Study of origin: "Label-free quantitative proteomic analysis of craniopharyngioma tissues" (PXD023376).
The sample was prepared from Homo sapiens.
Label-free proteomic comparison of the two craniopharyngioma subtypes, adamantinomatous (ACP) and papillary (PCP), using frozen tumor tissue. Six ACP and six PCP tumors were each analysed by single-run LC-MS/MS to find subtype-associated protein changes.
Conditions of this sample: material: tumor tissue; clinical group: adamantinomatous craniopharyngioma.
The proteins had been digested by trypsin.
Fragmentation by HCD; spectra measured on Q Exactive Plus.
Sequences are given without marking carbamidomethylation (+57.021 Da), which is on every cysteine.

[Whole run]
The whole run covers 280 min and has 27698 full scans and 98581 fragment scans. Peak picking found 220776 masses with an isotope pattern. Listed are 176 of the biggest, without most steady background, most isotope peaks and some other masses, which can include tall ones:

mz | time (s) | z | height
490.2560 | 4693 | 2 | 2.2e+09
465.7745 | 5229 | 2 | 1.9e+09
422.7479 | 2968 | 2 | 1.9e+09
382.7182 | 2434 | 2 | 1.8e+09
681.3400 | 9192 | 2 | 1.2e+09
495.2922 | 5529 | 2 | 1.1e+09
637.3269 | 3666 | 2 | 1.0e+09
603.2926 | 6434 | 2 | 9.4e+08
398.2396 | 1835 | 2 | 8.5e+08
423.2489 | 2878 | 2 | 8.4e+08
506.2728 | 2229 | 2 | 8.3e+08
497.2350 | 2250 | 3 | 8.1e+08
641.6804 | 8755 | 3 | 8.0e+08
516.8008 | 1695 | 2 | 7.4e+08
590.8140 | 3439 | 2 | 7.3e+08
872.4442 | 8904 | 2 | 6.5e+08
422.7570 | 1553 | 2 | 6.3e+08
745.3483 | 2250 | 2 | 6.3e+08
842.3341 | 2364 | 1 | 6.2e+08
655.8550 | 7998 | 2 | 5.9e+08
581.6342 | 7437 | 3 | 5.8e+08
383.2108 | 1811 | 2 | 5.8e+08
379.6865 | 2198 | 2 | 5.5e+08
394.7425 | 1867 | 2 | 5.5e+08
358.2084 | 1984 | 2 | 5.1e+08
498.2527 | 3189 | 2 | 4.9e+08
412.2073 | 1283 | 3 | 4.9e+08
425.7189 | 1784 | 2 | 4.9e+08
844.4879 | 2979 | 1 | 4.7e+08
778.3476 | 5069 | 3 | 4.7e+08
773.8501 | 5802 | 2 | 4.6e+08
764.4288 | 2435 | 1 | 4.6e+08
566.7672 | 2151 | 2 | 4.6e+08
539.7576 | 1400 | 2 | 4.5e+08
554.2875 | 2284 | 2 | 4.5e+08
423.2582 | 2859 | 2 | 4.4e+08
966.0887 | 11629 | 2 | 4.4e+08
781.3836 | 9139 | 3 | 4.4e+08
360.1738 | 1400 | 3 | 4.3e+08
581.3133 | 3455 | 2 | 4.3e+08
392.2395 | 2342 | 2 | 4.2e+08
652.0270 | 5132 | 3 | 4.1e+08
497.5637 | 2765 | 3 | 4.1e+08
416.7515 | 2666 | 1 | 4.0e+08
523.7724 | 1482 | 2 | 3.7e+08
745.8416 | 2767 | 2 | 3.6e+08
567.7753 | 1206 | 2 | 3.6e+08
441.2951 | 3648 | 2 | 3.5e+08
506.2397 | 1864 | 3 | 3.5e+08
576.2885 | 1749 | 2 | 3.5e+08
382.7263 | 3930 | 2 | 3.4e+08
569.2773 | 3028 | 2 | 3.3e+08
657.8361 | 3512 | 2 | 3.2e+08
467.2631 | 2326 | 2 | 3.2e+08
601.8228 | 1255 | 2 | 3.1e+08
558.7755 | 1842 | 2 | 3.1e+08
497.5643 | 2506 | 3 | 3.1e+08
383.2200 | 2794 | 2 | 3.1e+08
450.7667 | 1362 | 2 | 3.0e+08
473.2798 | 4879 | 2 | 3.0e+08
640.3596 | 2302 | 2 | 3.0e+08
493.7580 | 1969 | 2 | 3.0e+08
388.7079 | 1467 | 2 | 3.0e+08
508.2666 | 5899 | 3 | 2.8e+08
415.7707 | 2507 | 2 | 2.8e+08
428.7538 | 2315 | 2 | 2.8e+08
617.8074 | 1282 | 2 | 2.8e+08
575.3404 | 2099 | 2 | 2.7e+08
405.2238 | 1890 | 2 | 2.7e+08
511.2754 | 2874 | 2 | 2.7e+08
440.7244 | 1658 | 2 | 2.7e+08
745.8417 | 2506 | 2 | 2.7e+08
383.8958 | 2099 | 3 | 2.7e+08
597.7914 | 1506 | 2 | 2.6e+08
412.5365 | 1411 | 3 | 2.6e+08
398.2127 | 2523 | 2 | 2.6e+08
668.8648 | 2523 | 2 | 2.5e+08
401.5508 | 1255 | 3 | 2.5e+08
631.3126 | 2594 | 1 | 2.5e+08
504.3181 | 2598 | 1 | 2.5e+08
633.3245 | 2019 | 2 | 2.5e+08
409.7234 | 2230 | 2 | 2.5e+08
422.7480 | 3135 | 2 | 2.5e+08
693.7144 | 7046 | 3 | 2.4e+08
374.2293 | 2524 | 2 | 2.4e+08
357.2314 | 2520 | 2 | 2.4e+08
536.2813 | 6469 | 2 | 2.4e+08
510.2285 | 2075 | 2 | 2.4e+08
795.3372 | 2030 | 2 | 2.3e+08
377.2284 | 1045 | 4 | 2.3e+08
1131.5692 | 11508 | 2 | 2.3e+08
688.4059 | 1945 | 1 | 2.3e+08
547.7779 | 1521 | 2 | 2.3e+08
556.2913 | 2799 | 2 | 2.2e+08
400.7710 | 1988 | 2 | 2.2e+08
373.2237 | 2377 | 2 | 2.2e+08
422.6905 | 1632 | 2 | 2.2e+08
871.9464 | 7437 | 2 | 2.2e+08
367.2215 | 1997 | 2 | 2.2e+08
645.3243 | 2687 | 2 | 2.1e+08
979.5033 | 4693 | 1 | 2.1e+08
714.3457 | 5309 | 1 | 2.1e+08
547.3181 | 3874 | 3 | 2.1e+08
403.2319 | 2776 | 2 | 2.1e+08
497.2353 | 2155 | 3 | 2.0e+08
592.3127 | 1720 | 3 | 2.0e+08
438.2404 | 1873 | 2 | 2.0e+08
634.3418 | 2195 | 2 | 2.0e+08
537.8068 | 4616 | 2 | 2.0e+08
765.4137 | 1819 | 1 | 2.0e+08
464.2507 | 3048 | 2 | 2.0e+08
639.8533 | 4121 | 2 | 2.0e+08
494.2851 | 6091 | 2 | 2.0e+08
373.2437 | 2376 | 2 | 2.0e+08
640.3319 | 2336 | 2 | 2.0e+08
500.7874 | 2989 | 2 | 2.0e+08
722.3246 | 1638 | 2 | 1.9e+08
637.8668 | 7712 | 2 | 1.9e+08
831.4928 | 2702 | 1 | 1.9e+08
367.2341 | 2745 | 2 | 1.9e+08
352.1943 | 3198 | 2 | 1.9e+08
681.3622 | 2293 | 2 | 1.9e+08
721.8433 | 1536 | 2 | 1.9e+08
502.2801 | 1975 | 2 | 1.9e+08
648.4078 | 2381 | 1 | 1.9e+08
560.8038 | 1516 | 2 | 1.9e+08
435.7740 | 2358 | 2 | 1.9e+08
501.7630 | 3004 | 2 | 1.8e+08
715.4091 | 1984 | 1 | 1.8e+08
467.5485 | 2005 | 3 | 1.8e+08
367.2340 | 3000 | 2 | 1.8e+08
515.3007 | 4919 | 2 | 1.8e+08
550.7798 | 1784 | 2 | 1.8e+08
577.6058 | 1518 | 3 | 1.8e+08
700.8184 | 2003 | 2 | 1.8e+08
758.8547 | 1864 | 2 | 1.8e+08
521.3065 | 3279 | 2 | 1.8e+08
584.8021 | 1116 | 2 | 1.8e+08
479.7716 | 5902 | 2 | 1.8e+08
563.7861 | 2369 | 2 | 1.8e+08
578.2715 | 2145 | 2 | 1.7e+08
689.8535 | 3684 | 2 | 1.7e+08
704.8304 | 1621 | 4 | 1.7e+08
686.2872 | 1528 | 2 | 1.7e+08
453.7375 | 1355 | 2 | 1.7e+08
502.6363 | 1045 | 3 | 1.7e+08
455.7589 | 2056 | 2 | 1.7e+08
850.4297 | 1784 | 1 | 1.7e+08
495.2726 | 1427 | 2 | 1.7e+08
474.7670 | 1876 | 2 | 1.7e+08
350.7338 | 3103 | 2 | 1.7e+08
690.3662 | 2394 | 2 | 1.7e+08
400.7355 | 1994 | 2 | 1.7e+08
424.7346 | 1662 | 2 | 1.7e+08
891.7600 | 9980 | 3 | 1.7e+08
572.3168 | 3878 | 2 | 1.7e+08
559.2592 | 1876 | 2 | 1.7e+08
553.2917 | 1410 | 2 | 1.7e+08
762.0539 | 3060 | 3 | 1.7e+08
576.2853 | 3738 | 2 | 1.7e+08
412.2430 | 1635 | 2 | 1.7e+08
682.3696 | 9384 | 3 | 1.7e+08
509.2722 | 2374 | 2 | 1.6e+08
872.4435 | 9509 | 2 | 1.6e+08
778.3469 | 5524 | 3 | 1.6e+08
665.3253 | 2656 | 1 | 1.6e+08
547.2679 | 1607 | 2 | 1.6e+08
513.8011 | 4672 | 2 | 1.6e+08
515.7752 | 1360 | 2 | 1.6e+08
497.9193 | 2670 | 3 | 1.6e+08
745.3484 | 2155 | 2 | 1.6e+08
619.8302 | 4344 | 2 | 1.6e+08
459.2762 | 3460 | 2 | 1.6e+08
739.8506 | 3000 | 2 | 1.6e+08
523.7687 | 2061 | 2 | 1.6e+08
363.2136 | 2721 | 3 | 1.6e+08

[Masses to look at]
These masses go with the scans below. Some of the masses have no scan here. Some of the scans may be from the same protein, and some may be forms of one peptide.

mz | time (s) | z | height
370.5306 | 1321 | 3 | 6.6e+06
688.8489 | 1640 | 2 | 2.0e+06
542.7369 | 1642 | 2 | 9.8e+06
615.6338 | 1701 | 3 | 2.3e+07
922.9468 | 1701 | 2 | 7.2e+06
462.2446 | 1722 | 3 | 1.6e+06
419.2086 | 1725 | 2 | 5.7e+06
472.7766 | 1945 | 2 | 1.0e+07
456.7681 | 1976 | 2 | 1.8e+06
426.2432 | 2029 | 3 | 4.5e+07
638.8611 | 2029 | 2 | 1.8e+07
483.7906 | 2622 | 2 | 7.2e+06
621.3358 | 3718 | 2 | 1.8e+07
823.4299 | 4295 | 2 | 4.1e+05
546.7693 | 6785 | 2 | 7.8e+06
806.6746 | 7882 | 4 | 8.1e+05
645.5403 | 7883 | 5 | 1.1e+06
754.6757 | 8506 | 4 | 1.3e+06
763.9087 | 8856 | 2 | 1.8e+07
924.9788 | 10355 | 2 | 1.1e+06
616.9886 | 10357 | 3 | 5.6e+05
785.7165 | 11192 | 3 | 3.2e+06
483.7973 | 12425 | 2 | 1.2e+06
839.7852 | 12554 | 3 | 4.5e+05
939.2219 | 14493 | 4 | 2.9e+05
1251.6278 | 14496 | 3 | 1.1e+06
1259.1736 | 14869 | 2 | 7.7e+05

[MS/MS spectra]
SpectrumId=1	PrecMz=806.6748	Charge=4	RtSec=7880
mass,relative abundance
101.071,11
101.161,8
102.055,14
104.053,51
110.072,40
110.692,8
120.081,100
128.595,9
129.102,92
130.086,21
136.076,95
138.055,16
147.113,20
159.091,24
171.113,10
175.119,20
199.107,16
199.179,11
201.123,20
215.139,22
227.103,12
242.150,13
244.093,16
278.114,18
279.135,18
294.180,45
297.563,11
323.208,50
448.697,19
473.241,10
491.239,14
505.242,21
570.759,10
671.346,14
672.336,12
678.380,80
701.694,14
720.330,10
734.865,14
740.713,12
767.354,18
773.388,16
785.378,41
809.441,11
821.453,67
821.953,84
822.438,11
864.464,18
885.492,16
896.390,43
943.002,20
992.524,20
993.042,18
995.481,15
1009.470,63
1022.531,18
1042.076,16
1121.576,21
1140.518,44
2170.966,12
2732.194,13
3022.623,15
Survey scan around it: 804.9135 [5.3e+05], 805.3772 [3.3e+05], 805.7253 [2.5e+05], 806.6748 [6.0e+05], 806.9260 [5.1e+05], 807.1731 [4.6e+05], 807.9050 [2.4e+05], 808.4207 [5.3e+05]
Candidates:
1. MPSHNTVELMVVDKPPKPSLSAWPSTVFK as its M+1 isotope - 90%
Annotated peaks: 147.113 (y1) | 294.180 (y2) | 678.380 (y6) | 864.464 (y7) | 1022.531 (y9) | 821.453 (y15++) | 885.492 (y16++) | 943.002 (y17++) | 1042.076 (y19++) | 227.103 (b4++) | 767.354 (b7) | 896.390 (b8) | 448.697 (b8++) | 1009.470 (b9) | 505.242 (b9++) | 1140.518 (b10) | 570.759 (b10++) | 129.102 (y1-H2O) | 130.086 (y1-NH3) | 992.524 (b18-NH3++) | 201.123 (TV internal) | 323.208 (KPP internal) | 473.241 (VELM internal) | 102.055 (Imm-E) | 104.053 (Imm-M) | 110.072 (Imm-H) | 120.081 (Imm-F) | 159.091 (Imm-W) | 821.953 (y15++ isotope)

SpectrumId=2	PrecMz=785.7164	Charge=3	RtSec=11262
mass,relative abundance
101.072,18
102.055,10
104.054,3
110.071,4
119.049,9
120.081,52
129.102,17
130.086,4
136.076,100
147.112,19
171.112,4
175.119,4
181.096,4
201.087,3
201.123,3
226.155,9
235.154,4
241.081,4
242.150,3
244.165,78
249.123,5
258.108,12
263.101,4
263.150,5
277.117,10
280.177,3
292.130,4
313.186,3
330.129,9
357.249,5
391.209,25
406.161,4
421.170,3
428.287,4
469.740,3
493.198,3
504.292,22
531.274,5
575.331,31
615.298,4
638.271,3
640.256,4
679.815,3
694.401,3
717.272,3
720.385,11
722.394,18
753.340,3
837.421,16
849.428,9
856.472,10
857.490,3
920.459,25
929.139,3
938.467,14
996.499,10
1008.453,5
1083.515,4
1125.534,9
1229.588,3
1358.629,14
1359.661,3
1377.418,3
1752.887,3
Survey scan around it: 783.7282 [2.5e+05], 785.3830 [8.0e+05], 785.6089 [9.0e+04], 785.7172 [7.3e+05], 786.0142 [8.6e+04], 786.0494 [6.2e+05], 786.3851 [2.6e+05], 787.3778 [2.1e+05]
Candidates:
1. KKSQDQWDGVGPLPDCAEPPK as its M+3 isotope - 45%
Annotated peaks: 147.112 (y1) | 244.165 (y2) | 171.112 (y3++) | 129.102 (b2++) | 1229.588 (b11) | 615.298 (b11++) | 130.086 (y1-NH3) | 226.155 (y2-H2O) | 101.072 (Imm-Q) | 102.055 (Imm-E)

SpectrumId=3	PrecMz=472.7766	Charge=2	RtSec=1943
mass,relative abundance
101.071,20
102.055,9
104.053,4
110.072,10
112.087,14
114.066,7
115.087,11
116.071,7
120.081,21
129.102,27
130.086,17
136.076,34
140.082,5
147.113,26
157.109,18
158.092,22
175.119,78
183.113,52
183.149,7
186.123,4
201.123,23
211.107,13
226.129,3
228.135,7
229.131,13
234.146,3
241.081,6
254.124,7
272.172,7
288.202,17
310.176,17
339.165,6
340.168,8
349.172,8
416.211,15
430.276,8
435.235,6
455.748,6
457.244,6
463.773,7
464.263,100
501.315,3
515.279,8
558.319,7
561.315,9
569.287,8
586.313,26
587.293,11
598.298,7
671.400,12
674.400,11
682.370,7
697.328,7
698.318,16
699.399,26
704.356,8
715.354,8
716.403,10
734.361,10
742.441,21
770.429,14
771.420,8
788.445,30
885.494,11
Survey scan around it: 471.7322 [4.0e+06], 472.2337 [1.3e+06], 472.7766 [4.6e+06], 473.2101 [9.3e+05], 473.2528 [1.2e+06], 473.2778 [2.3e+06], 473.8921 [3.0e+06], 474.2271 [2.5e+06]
Candidates:
1. RNLMALAR - 99%
Annotated peaks: 175.119 (y1) | 430.276 (y4) | 561.315 (y5) | 674.400 (y6) | 788.445 (y7) | 515.279 (b4) | 586.313 (b5) | 699.399 (b6) | 770.429 (b7) | 157.109 (y1-H2O) | 158.092 (y1-NH3) | 229.131 (y2-NH3) | 771.420 (y7-NH3) | 254.124 (b2-NH3) | 569.287 (b5-NH3) | 682.370 (b6-NH3) | 558.319 (a5) | 671.400 (a6) | 742.441 (a7) | 463.773 (prec-H2O++) | 464.263 (prec-NH3++) | 228.135 (NL internal) | 104.053 (Imm-M) | 112.087 (Imm-R-NH3)

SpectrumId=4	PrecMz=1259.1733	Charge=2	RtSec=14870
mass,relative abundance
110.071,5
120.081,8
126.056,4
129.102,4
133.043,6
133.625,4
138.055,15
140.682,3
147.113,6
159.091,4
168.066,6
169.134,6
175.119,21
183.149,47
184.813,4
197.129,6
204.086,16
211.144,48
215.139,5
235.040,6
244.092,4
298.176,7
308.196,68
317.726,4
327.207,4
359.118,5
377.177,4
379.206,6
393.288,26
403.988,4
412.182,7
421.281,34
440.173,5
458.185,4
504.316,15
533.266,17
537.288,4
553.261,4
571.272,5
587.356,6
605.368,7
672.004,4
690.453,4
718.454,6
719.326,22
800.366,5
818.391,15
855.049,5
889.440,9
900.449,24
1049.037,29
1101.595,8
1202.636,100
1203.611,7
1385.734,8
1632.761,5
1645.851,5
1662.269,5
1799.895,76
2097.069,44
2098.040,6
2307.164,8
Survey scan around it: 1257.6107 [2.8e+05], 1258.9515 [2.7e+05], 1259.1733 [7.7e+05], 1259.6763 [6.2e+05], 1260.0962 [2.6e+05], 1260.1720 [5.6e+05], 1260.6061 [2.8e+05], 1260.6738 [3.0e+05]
Candidates:
1. LPPLPVTPGMEGAGVVIAVGEGVSDR - 99%
Annotated peaks: 175.119 (y1) | 377.177 (y3) | 533.266 (y5) | 719.326 (y7) | 818.391 (y8) | 889.440 (y9) | 1101.595 (y11) | 1385.734 (y15) | 1645.851 (y17) | 1799.895 (y19) | 900.449 (y19++) | 2097.069 (y22) | 1049.037 (y22++) | 2307.164 (y24) | 1202.636 (y25++) | 211.144 (b2) | 308.196 (b3) | 421.281 (b4) | 718.454 (b7) | 183.149 (a2) | 393.288 (a4) | 690.453 (a7) | 169.134 (PV-CO internal) | 197.129 (PV internal) | 244.092 (GEG internal) | 298.176 (PVT internal) | 504.316 (PPLPV internal) | 605.368 (PPLPVT internal)

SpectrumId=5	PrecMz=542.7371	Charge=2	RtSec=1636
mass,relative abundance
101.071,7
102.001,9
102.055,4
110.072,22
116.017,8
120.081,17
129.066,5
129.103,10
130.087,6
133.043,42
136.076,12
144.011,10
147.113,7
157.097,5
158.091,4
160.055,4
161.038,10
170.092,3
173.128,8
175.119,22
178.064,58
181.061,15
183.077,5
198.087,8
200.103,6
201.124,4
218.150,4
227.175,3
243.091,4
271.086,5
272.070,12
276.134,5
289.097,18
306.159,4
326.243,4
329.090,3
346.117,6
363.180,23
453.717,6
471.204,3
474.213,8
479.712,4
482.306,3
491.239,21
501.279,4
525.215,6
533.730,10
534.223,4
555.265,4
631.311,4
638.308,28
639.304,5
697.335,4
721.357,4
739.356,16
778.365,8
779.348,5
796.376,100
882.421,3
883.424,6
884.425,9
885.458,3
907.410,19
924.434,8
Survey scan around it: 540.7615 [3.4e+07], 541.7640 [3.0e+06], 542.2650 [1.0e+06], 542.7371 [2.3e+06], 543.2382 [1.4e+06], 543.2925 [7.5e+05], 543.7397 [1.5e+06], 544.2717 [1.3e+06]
Candidates:
1. CQGTFQGMR - 99%
Annotated peaks: 175.119 (y1) | 306.159 (y2) | 363.180 (y3) | 491.239 (y4) | 638.308 (y5) | 739.356 (y6) | 796.376 (y7) | 924.434 (y8) | 289.097 (b2) | 346.117 (b3) | 158.091 (y1-NH3) | 474.213 (y4-NH3) | 778.365 (y7-H2O) | 779.348 (y7-NH3) | 907.410 (y8-NH3) | 453.717 (y8-H2O++) | 271.086 (b2-H2O) | 272.070 (b2-NH3) | 329.090 (b3-NH3) | 133.043 (a1) | 533.730 (prec-H2O++) | 534.223 (prec-NH3++) | 276.134 (FQ internal) | 101.071 (Imm-Q) | 120.081 (Imm-F)

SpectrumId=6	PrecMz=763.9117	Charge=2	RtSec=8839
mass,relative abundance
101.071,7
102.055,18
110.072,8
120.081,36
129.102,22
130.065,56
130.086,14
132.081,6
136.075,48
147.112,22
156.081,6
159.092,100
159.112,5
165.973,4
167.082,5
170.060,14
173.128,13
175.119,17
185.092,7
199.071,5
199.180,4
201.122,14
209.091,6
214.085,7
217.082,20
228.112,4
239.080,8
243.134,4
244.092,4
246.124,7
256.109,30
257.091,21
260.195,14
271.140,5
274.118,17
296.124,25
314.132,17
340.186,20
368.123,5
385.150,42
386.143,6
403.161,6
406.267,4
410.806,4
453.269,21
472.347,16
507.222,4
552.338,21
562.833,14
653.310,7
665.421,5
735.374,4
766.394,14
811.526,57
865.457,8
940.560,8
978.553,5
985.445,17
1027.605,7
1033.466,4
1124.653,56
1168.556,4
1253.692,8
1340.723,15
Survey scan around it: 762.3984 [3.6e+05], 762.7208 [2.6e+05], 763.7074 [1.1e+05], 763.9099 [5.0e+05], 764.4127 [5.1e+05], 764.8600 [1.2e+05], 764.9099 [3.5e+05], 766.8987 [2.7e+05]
Candidates:
1. WSEPSEPLELVIK - 99%
Annotated peaks: 147.112 (y1) | 260.195 (y2) | 472.347 (y4) | 811.526 (y7) | 406.267 (y7++) | 940.560 (y8) | 1027.605 (y9) | 1124.653 (y10) | 562.833 (y10++) | 1253.692 (y11) | 1340.723 (y12) | 274.118 (b2) | 403.161 (b3) | 1168.556 (b10) | 129.102 (y1-H2O) | 130.086 (y1-NH3) | 256.109 (b2-H2O) | 385.150 (b3-H2O) | 246.124 (a2) | 167.082 (PS-H2O internal) | 185.092 (PS internal) | 199.071 (SE-H2O internal) | 217.082 (SE internal) | 243.134 (LE internal) | 296.124 (SEP-H2O internal) | 314.132 (SEP internal) | 340.186 (EPL internal) | 453.269 (PLEL internal) | 552.338 (PLELV internal) | 653.310 (PSEPLE internal) | 665.421 (PLELVI internal) | 102.055 (Imm-E) | 159.092 (Imm-W)

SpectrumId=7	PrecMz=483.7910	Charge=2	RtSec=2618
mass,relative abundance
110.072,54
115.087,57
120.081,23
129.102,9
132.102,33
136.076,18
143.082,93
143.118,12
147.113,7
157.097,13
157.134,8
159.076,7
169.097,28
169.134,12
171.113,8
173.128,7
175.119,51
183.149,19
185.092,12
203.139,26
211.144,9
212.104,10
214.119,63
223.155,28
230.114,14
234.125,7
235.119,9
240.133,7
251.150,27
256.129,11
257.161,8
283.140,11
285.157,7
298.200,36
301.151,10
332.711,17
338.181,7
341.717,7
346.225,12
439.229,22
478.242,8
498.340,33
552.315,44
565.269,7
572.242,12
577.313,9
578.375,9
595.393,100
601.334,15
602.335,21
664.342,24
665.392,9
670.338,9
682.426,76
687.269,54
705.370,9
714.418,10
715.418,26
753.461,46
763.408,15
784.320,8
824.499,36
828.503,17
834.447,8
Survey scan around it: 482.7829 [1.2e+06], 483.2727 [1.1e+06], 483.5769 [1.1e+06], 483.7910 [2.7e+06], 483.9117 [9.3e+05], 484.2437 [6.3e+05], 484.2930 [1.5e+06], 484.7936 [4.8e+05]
Candidates:
1. AAAASPPLLR - 99%
Annotated peaks: 175.119 (y1) | 498.340 (y4) | 595.393 (y5) | 298.200 (y5++) | 682.426 (y6) | 341.717 (y6++) | 753.461 (y7) | 824.499 (y8) | 143.082 (b2) | 214.119 (b3) | 285.157 (b4) | 665.392 (y6-NH3) | 332.711 (y6-H2O++) | 115.087 (a2) | 257.161 (a4) | 157.097 (SP-CO internal) | 159.076 (AS internal) | 183.149 (PL-CO internal) | 185.092 (SP internal) | 211.144 (PL internal) | 212.104 (AAS-H2O internal) | 230.114 (AAS internal) | 256.129 (ASP internal) | 301.151 (AAAS internal)

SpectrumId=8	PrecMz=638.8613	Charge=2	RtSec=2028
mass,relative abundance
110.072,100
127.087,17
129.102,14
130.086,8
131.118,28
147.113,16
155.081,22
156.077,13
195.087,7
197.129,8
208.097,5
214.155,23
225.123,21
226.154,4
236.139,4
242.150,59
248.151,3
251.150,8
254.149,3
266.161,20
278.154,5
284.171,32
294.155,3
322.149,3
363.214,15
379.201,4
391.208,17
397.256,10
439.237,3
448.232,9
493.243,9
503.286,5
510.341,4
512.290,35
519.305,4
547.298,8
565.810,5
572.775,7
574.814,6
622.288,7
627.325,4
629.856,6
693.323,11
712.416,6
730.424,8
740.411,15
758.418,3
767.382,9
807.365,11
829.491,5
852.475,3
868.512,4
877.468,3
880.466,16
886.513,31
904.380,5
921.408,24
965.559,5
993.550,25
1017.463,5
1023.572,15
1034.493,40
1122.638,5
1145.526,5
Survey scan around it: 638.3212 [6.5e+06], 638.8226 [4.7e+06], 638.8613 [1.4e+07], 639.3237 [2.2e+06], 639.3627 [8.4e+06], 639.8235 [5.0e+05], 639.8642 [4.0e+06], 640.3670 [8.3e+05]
Candidates:
1. GPVHGVGYILHK - 99%
Annotated peaks: 147.113 (y1) | 284.171 (y2) | 397.256 (y3) | 510.341 (y4) | 730.424 (y6) | 829.491 (y7) | 886.513 (y8) | 1023.572 (y9) | 512.290 (y9++) | 1122.638 (y10) | 155.081 (b2) | 254.149 (b3) | 391.208 (b4) | 448.232 (b5) | 547.298 (b6) | 767.382 (b8) | 880.466 (b9) | 993.550 (b10) | 565.810 (b11++) | 129.102 (y1-H2O) | 130.086 (y1-NH3) | 266.161 (y2-H2O) | 236.139 (b3-H2O) | 127.087 (a2) | 226.154 (a3) | 363.214 (a4) | 519.305 (a6) | 852.475 (a9) | 965.559 (a10) | 629.856 (prec-H2O++) | 195.087 (HG internal) | 197.129 (PV internal) | 251.150 (LH internal) | 294.155 (VHG internal) | 110.072 (Imm-H)

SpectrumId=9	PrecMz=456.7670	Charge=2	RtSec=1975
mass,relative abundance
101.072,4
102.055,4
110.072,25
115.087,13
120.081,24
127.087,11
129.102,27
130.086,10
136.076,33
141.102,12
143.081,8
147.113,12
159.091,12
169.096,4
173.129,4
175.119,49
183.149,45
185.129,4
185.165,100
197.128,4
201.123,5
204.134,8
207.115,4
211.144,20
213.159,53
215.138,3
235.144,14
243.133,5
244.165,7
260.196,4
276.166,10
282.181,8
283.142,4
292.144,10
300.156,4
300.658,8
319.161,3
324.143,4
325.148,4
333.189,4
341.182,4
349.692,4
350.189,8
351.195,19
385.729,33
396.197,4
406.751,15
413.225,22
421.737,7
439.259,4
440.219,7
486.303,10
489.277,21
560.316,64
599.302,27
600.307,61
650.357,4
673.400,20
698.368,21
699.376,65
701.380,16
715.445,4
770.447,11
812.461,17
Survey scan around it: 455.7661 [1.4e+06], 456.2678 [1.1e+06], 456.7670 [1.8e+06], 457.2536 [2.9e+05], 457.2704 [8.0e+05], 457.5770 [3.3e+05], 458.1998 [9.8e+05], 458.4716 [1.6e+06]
Candidates:
1. AAPLAGVASR - 99%
Annotated peaks: 175.119 (y1) | 333.189 (y3) | 489.277 (y5) | 560.316 (y6) | 673.400 (y7) | 770.447 (y8) | 385.729 (y8++) | 143.081 (b2) | 115.087 (a2) | 282.181 (APL internal)

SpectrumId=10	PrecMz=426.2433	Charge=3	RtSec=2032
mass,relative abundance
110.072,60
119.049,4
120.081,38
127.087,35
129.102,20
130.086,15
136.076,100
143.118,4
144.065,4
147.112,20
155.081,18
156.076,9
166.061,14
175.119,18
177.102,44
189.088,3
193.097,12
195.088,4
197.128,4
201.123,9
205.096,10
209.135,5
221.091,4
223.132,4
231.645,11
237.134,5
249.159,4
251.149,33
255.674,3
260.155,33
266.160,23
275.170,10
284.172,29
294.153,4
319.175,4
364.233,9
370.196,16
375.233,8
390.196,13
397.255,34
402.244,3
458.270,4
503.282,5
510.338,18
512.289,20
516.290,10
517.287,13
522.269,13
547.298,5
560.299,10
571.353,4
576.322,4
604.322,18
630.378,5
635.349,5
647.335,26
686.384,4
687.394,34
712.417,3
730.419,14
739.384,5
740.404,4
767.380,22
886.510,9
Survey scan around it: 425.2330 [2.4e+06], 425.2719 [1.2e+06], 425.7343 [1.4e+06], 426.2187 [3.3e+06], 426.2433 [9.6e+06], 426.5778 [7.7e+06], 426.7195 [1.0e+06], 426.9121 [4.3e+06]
The same neutral mass as scan 8, at another charge and at about the same time. The peaks in common include scan 8's b8, y1, y2, y3, y4, y6, y8 and y9++.
Candidates:
1. GPVHGVGYILHK - 99%
Annotated peaks: 147.112 (y1) | 284.172 (y2) | 397.255 (y3) | 510.338 (y4) | 255.674 (y4++) | 730.419 (y6) | 886.510 (y8) | 512.289 (y9++) | 155.081 (b2) | 547.298 (b6) | 604.322 (b7) | 767.380 (b8) | 129.102 (y1-H2O) | 130.086 (y1-NH3) | 266.160 (y2-H2O) | 127.087 (a2) | 576.322 (a7) | 739.384 (a8) | 193.097 (GY-CO internal) | 195.088 (HG internal) | 197.128 (PV internal) | 221.091 (GY internal) | 237.134 (VH internal) | 251.149 (LH internal) | 294.153 (VHG internal) | 364.233 (ILH internal) | 110.072 (Imm-H) | 136.076 (Imm-Y)

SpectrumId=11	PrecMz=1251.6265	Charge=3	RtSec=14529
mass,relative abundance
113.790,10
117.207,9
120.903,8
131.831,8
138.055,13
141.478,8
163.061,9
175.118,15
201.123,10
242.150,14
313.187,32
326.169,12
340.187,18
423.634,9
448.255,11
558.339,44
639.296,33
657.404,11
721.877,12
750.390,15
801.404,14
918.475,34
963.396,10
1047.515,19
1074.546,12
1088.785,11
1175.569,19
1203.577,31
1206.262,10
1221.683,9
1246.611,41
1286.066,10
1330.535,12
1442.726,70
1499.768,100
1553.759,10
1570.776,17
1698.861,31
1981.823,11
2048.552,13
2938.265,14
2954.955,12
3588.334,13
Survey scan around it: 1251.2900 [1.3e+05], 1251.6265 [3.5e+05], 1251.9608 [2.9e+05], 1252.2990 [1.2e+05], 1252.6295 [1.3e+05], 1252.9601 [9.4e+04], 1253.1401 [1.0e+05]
Candidates:
1. LQAYPDIWSEPSDPLELVGAAGPVAQECTVGNIVR as its M+1 isotope - 90%
Annotated peaks: 175.118 (y1) | 558.339 (y5) | 657.404 (y6) | 918.475 (y8) | 1047.515 (y9) | 1175.569 (y10) | 1246.611 (y11) | 1442.726 (y13) | 721.877 (y13++) | 1499.768 (y14) | 750.390 (y14++) | 1570.776 (y15) | 1698.861 (y17) | 242.150 (b2) | 313.187 (b3) | 801.404 (b7) | 1074.546 (b9) | 1203.577 (b10) | 1553.759 (y15-NH3) | 201.123 (TV internal) | 326.169 (PDI internal) | 340.187 (PLE internal) | 639.296 (PSDPLE internal)

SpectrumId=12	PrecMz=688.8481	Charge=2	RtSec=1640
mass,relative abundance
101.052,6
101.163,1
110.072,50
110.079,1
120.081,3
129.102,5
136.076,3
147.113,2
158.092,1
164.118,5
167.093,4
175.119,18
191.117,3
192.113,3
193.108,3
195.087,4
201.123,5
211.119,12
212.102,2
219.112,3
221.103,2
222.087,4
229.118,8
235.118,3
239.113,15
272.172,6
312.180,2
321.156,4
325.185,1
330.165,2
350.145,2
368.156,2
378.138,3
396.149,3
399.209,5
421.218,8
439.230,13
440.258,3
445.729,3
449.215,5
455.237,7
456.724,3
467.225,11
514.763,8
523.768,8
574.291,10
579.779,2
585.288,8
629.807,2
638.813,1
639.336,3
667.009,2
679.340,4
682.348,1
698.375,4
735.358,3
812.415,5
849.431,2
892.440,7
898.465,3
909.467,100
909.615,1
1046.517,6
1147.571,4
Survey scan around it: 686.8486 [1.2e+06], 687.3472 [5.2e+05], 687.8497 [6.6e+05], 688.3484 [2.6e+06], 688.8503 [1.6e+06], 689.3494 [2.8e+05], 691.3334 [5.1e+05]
Candidates:
1. VETHPNIWSHR as its M+1 isotope - 99%
Annotated peaks: 175.119 (y1) | 312.180 (y2) | 399.209 (y3) | 585.288 (y4) | 698.375 (y5) | 812.415 (y6) | 909.467 (y7) | 455.237 (y7++) | 523.768 (y8++) | 1147.571 (y9) | 574.291 (y9++) | 638.813 (y10++) | 229.118 (b2) | 330.165 (b3) | 467.225 (b4) | 158.092 (y1-NH3) | 892.440 (y7-NH3) | 514.763 (y8-H2O++) | 629.807 (y10-H2O++) | 449.215 (b4-H2O) | 201.123 (a2) | 439.230 (a4) | 679.340 (prec-H2O++) | 211.119 (TH-CO internal) | 212.102 (PN internal) | 221.103 (TH-H2O internal) | 235.118 (HP internal) | 239.113 (TH internal) | 325.185 (PNI internal) | 350.145 (ETH-H2O internal) | 368.156 (ETH internal) | 735.358 (PNIWSH internal) | 110.072 (Imm-H)

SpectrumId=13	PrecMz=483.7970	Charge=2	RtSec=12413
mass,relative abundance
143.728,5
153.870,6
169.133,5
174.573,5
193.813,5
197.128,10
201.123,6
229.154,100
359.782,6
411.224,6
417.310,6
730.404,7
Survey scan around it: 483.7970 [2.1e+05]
Candidates:
1. ISVELPVPI - 90%
Annotated peaks: 229.154 (y2) | 201.123 (b2) | 411.224 (b4-H2O) | 169.133 (PV-CO internal) | 197.128 (PV internal)

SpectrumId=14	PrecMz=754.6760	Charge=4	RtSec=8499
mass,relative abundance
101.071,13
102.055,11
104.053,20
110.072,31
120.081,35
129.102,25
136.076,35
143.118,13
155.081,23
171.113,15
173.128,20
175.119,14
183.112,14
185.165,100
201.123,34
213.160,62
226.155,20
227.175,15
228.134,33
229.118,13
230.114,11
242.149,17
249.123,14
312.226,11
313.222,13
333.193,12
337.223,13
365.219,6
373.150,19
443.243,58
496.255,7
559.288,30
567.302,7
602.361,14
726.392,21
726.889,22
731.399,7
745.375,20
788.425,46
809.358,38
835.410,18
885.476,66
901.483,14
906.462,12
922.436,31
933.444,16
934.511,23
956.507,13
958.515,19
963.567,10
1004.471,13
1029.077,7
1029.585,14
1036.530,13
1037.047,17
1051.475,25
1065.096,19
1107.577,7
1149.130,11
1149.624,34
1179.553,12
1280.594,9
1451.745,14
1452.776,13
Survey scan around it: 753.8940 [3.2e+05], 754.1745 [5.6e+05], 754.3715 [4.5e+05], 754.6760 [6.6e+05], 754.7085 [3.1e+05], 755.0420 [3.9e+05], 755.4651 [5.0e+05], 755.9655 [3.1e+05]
Candidates:
1. LVVAGLYPKPTLTAHPGPIMAPGESLNLR as its M+3 isotope - 90%
Annotated peaks: 175.119 (y1) | 602.361 (y5) | 731.399 (y6) | 788.425 (y7) | 885.476 (y8) | 443.243 (y8++) | 956.507 (y9) | 1451.745 (y14) | 726.392 (y14++) | 1149.130 (y22++) | 213.160 (b2) | 312.226 (b3) | 963.567 (b19++) | 1029.077 (b20++) | 185.165 (a2) | 228.134 (VAG internal) | 242.149 (AGL internal) | 365.219 (PGPI internal) | 496.255 (PGPIM internal) | 102.055 (Imm-E) | 104.053 (Imm-M) | 110.072 (Imm-H) | 136.076 (Imm-Y) | 726.889 (y14++ isotope) | 1029.585 (b20++ isotope) | 1149.624 (y22++ isotope)

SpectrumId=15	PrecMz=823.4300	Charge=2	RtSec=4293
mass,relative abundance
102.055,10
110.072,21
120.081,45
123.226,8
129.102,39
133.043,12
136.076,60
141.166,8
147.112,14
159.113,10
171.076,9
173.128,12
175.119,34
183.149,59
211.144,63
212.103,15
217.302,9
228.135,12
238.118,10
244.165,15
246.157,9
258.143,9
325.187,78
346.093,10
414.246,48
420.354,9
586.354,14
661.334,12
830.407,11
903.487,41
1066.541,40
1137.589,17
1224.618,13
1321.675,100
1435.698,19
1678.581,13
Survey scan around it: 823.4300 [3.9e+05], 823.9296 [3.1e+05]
Candidates:
1. PLNPSAYSSTTLPAAR - 99%
Annotated peaks: 175.119 (y1) | 246.157 (y2) | 414.246 (y4) | 903.487 (y9) | 1066.541 (y10) | 1137.589 (y11) | 1224.618 (y12) | 1321.675 (y13) | 661.334 (y13++) | 211.144 (b2) | 325.187 (b3) | 830.407 (b8) | 183.149 (a2) | 212.103 (NP internal) | 228.135 (LN internal) | 136.076 (Imm-Y)

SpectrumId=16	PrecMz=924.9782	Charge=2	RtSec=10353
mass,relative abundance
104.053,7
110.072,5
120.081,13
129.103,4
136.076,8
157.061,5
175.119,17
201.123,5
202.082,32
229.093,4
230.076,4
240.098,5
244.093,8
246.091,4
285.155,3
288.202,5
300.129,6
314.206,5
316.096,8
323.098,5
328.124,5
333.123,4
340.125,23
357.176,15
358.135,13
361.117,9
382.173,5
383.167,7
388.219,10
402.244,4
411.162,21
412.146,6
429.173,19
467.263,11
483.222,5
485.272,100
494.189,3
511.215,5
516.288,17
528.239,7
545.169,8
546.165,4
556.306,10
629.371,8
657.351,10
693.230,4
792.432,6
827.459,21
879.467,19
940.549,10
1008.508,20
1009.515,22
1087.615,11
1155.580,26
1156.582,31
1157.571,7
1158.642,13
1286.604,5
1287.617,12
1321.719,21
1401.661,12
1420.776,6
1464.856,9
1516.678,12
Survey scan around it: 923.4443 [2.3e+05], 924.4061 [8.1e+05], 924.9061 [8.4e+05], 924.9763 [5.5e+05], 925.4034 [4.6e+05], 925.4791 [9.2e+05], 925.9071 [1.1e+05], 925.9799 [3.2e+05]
Candidates:
1. ENNAVYAFLGLTAPPGSK - 99%
Annotated peaks: 388.219 (y4) | 485.272 (y5) | 556.306 (y6) | 657.351 (y7) | 827.459 (y9) | 940.549 (y10) | 1087.615 (y11) | 1158.642 (y12) | 1321.719 (y13) | 1420.776 (y14) | 244.093 (b2) | 358.135 (b3) | 429.173 (b4) | 528.239 (b5) | 129.103 (y1-H2O) | 467.263 (y5-H2O) | 340.125 (b3-H2O) | 411.162 (b4-H2O) | 412.146 (b4-NH3) | 511.215 (b5-NH3) | 229.093 (NN internal) | 285.155 (NAV internal) | 300.129 (NNA internal) | 382.173 (YAF internal) | 120.081 (Imm-F) | 136.076 (Imm-Y)

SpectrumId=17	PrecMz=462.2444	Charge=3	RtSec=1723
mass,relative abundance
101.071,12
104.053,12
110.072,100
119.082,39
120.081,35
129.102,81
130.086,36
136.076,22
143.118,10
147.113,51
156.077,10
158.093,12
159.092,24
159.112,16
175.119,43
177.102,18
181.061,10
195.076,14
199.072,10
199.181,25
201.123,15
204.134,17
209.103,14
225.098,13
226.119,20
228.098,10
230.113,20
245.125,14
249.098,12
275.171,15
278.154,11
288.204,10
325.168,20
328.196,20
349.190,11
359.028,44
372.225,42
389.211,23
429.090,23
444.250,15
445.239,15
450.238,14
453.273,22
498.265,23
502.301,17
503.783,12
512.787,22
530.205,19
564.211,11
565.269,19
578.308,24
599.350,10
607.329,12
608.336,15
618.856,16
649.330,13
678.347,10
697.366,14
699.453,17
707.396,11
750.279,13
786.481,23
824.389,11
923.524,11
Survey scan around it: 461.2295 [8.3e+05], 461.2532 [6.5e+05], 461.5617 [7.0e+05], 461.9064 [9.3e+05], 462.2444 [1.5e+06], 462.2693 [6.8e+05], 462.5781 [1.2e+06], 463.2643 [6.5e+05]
Candidates:
1. TQMTWIRPSHK - 90%
Annotated peaks: 147.113 (y1) | 923.524 (y7) | 512.787 (y8++) | 578.308 (y9++) | 230.113 (b2) | 129.102 (y1-H2O) | 130.086 (y1-NH3) | 177.102 (y3-H2O++) | 226.119 (y4-NH3++) | 607.329 (y5-NH3) | 503.783 (y8-H2O++) | 101.071 (Imm-Q) | 104.053 (Imm-M) | 110.072 (Imm-H) | 159.092 (Imm-W)

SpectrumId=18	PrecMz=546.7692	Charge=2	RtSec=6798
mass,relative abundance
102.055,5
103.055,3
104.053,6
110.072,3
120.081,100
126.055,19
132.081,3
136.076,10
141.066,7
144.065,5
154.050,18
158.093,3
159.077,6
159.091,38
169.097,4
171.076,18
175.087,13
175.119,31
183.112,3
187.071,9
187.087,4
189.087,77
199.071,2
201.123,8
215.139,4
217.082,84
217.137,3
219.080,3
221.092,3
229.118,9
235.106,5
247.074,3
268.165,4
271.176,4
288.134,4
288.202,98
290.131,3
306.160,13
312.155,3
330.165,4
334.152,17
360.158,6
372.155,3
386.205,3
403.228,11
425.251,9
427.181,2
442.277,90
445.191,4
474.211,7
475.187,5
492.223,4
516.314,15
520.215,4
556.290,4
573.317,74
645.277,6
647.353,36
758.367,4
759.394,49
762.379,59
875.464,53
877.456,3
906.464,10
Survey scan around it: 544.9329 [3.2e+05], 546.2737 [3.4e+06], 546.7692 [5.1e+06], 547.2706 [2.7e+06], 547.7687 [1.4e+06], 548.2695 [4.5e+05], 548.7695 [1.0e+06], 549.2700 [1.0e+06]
Candidates:
1. ADFWMPAVR - 99%
Annotated peaks: 175.119 (y1) | 442.277 (y4) | 573.317 (y5) | 759.394 (y6) | 906.464 (y7) | 187.071 (b2) | 520.215 (b4) | 158.093 (y1-NH3) | 425.251 (y4-NH3) | 556.290 (y5-NH3) | 159.077 (a2) | 492.223 (a4) | 268.165 (PAV internal) | 104.053 (Imm-M) | 120.081 (Imm-F) | 159.091 (Imm-W)

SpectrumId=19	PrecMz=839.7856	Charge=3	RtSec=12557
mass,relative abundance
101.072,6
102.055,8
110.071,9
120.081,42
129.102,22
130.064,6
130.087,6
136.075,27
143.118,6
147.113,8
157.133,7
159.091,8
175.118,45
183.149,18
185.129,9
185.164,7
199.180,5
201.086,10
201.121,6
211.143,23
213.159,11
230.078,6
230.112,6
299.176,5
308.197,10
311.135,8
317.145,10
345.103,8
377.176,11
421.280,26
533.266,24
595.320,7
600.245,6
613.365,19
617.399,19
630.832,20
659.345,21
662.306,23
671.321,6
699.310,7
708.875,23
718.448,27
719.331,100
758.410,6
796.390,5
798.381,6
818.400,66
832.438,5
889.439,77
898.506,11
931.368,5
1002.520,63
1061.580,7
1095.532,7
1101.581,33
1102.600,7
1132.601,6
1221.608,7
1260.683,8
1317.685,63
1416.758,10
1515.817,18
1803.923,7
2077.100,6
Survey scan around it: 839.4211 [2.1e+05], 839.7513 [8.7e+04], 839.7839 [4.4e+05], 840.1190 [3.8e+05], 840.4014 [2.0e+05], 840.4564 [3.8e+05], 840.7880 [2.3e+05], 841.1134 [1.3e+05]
Same neutral mass as scan 4, in a different charge state, but 39 min earlier. Recurring here: that scan's b7, y1, y3, y5, y7, y8, y9 and y11.
Candidates:
1. LPPLPVTPGMEGAGVVIAVGEGVSDR - 95%
Annotated peaks: 175.118 (y1) | 377.176 (y3) | 533.266 (y5) | 662.306 (y6) | 719.331 (y7) | 818.400 (y8) | 889.439 (y9) | 1002.520 (y10) | 1101.581 (y11) | 211.143 (b2) | 308.197 (b3) | 421.280 (b4) | 617.399 (b6) | 718.448 (b7) | 1132.601 (b11) | 1317.685 (b14) | 1416.758 (b15) | 1515.817 (b16) | 230.112 (y4-NH3++) | 183.149 (a2) | 157.133 (IA-CO internal) | 185.129 (IA internal) | 185.164 (VI-CO internal) | 201.121 (VT internal) | 213.159 (VI internal) | 102.055 (Imm-E)

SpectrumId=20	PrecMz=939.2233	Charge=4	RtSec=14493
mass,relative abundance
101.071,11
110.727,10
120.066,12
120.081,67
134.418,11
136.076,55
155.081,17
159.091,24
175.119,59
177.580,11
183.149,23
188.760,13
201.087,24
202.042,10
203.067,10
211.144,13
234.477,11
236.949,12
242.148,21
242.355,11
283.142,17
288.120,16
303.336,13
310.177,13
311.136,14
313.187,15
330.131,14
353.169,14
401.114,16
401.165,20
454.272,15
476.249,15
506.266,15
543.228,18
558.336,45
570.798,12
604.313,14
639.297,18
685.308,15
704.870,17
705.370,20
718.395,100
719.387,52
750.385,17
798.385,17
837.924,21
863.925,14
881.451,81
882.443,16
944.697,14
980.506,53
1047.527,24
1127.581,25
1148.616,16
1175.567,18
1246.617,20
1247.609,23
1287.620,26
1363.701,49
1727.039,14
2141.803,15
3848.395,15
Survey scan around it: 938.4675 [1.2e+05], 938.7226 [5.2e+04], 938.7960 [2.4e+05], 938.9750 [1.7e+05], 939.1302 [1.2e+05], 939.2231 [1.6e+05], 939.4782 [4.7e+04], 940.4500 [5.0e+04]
Candidates:
1. LQAYPDIWSEPSDPLELVGAAGPVAQECTVGNIVR as its M+2 isotope - 90%
Annotated peaks: 175.119 (y1) | 558.336 (y5) | 1047.527 (y9) | 1246.617 (y11) | 750.385 (y14++) | 242.148 (b2) | 313.187 (b3) | 476.249 (b4) | 401.165 (SEPS internal) | 639.297 (PSDPLE internal) | 101.071 (Imm-Q) | 136.076 (Imm-Y) | 159.091 (Imm-W)

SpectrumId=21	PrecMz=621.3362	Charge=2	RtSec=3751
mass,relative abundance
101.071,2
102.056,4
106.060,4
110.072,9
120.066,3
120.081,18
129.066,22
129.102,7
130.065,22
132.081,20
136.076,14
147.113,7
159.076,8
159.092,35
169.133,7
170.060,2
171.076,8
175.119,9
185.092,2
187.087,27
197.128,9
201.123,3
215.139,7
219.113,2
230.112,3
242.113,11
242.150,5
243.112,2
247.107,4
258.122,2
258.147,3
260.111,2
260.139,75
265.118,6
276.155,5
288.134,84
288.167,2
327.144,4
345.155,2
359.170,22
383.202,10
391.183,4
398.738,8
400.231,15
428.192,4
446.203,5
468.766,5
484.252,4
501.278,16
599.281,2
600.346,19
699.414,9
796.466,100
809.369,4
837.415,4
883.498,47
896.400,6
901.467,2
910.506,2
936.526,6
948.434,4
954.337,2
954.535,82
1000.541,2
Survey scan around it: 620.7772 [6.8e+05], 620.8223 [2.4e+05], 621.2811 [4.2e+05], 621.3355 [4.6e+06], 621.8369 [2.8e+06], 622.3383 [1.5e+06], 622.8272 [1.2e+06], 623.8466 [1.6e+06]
Candidates:
1. TWASPVVTPGAR - 99%
Annotated peaks: 175.119 (y1) | 400.231 (y4) | 501.278 (y5) | 600.346 (y6) | 699.414 (y7) | 796.466 (y8) | 398.738 (y8++) | 883.498 (y9) | 954.535 (y10) | 288.134 (b2) | 359.170 (b3) | 446.203 (b4) | 383.202 (y4-NH3) | 484.252 (y5-NH3) | 936.526 (y10-H2O) | 468.766 (y10-H2O++) | 428.192 (b4-H2O) | 260.139 (a2) | 101.071 (GA-CO internal) | 129.066 (GA internal) | 159.076 (AS internal) | 169.133 (PV-CO internal) | 185.092 (SP internal) | 197.128 (PV internal) | 201.123 (VT internal) | 258.122 (WA internal) | 327.144 (WAS-H2O internal) | 345.155 (WAS internal) | 159.092 (Imm-W)

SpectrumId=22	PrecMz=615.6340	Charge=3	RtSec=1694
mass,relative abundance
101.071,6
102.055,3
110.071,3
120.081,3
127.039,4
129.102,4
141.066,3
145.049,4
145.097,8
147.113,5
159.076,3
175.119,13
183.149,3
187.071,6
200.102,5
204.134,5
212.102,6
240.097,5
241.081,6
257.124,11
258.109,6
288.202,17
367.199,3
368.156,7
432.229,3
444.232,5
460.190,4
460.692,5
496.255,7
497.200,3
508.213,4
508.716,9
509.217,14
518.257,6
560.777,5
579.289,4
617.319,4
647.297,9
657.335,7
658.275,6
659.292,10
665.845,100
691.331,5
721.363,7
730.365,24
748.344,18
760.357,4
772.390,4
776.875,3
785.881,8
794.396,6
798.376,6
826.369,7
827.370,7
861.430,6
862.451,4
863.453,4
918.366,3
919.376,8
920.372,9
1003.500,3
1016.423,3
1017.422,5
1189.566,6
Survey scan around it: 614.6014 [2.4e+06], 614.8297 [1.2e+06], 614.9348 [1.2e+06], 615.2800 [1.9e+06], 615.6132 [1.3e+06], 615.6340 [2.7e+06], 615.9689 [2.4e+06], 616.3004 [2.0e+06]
Candidates:
1. EGAQEPLEQQRPSGYR - 99%
Annotated peaks: 175.119 (y1) | 579.289 (y5) | 863.453 (y7) | 432.229 (y7++) | 496.255 (y8++) | 560.777 (y9++) | 617.319 (y10++) | 665.845 (y11++) | 730.365 (y12++) | 794.396 (y13++) | 187.071 (b2) | 258.109 (b3) | 657.335 (y11-NH3++) | 721.363 (y12-H2O++) | 785.881 (y13-NH3++) | 240.097 (b3-H2O) | 368.156 (b4-H2O) | 497.200 (b5-H2O) | 827.370 (b15-NH3++) | 102.055 (a1) | 159.076 (a2) | 200.102 (AQ internal) | 257.124 (QQ internal) | 101.071 (Imm-Q)

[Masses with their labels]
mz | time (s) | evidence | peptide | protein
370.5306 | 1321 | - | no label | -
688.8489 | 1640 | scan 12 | VETHPNIWSHR as its M+1 isotope | IGSF1
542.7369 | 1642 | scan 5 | CQGTFQGMR | IGSF1
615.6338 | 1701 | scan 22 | EGAQEPLEQQRPSGYR | IGSF1
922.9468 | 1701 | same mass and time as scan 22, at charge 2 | EGAQEPLEQQRPSGYR | IGSF1
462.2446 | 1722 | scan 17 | TQMTWIRPSHK | IGSF1
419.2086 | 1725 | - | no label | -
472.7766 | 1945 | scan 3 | RNLMALAR | VAT1
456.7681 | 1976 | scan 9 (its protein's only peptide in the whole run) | AAPLAGVASR | SORCS2 (rests on one peptide)
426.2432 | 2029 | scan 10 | GPVHGVGYILHK | IGSF1
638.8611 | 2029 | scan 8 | GPVHGVGYILHK | IGSF1
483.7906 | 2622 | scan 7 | AAAASPPLLR | VAT1
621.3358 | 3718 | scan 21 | TWASPVVTPGAR | IGSF1
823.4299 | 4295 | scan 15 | PLNPSAYSSTTLPAAR | PKP4
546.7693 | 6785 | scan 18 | ADFWMPAVR | IGSF1
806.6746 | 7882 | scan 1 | MPSHNTVELMVVDKPPKPSLSAWPSTVFK as its M+1 isotope | IGSF1
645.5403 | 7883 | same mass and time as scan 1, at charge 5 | MPSHNTVELMVVDKPPKPSLSAWPSTVFK as its M+1 isotope | IGSF1
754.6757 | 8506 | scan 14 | LVVAGLYPKPTLTAHPGPIMAPGESLNLR as its M+3 isotope | IGSF1
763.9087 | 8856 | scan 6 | WSEPSEPLELVIK | IGSF1
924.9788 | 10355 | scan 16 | ENNAVYAFLGLTAPPGSK | SH3BGRL
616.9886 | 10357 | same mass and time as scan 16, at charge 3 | ENNAVYAFLGLTAPPGSK | SH3BGRL
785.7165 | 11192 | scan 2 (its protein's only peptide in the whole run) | KKSQDQWDGVGPLPDCAEPPK as its M+3 isotope (only a guess) | CTNND2, if the peptide is right (rests on one peptide)
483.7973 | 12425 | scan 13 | ISVELPVPI | IGSF1
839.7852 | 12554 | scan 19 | LPPLPVTPGMEGAGVVIAVGEGVSDR | VAT1
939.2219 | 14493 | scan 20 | LQAYPDIWSEPSDPLELVGAAGPVAQECTVGNIVR as its M+2 isotope | IGSF1
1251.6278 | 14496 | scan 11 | LQAYPDIWSEPSDPLELVGAAGPVAQECTVGNIVR as its M+1 isotope | IGSF1
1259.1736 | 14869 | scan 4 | LPPLPVTPGMEGAGVVIAVGEGVSDR | VAT1

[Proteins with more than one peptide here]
- Scans 1, 5, 6, 8, 10, 11, 12, 13, 14, 17, 18, 20, 21 and 22: 12 peptides of Immunoglobulin superfamily member 1 (IGSF1, Q8N6C5). These scans cover residues 75-85, 219-247, 404-432, 488-498, 761-773, 783-794, 895-903, 993-1004, 1101-1125, 1230-1264 and 1328-1336 of its 1336 residues.
- Scans 3, 4, 7 and 19: 3 peptides of Synaptic vesicle membrane protein VAT-1 homolog (VAT1, Q99536). These scans cover residues 40-49, 103-128 and 296-303 of its 393 residues.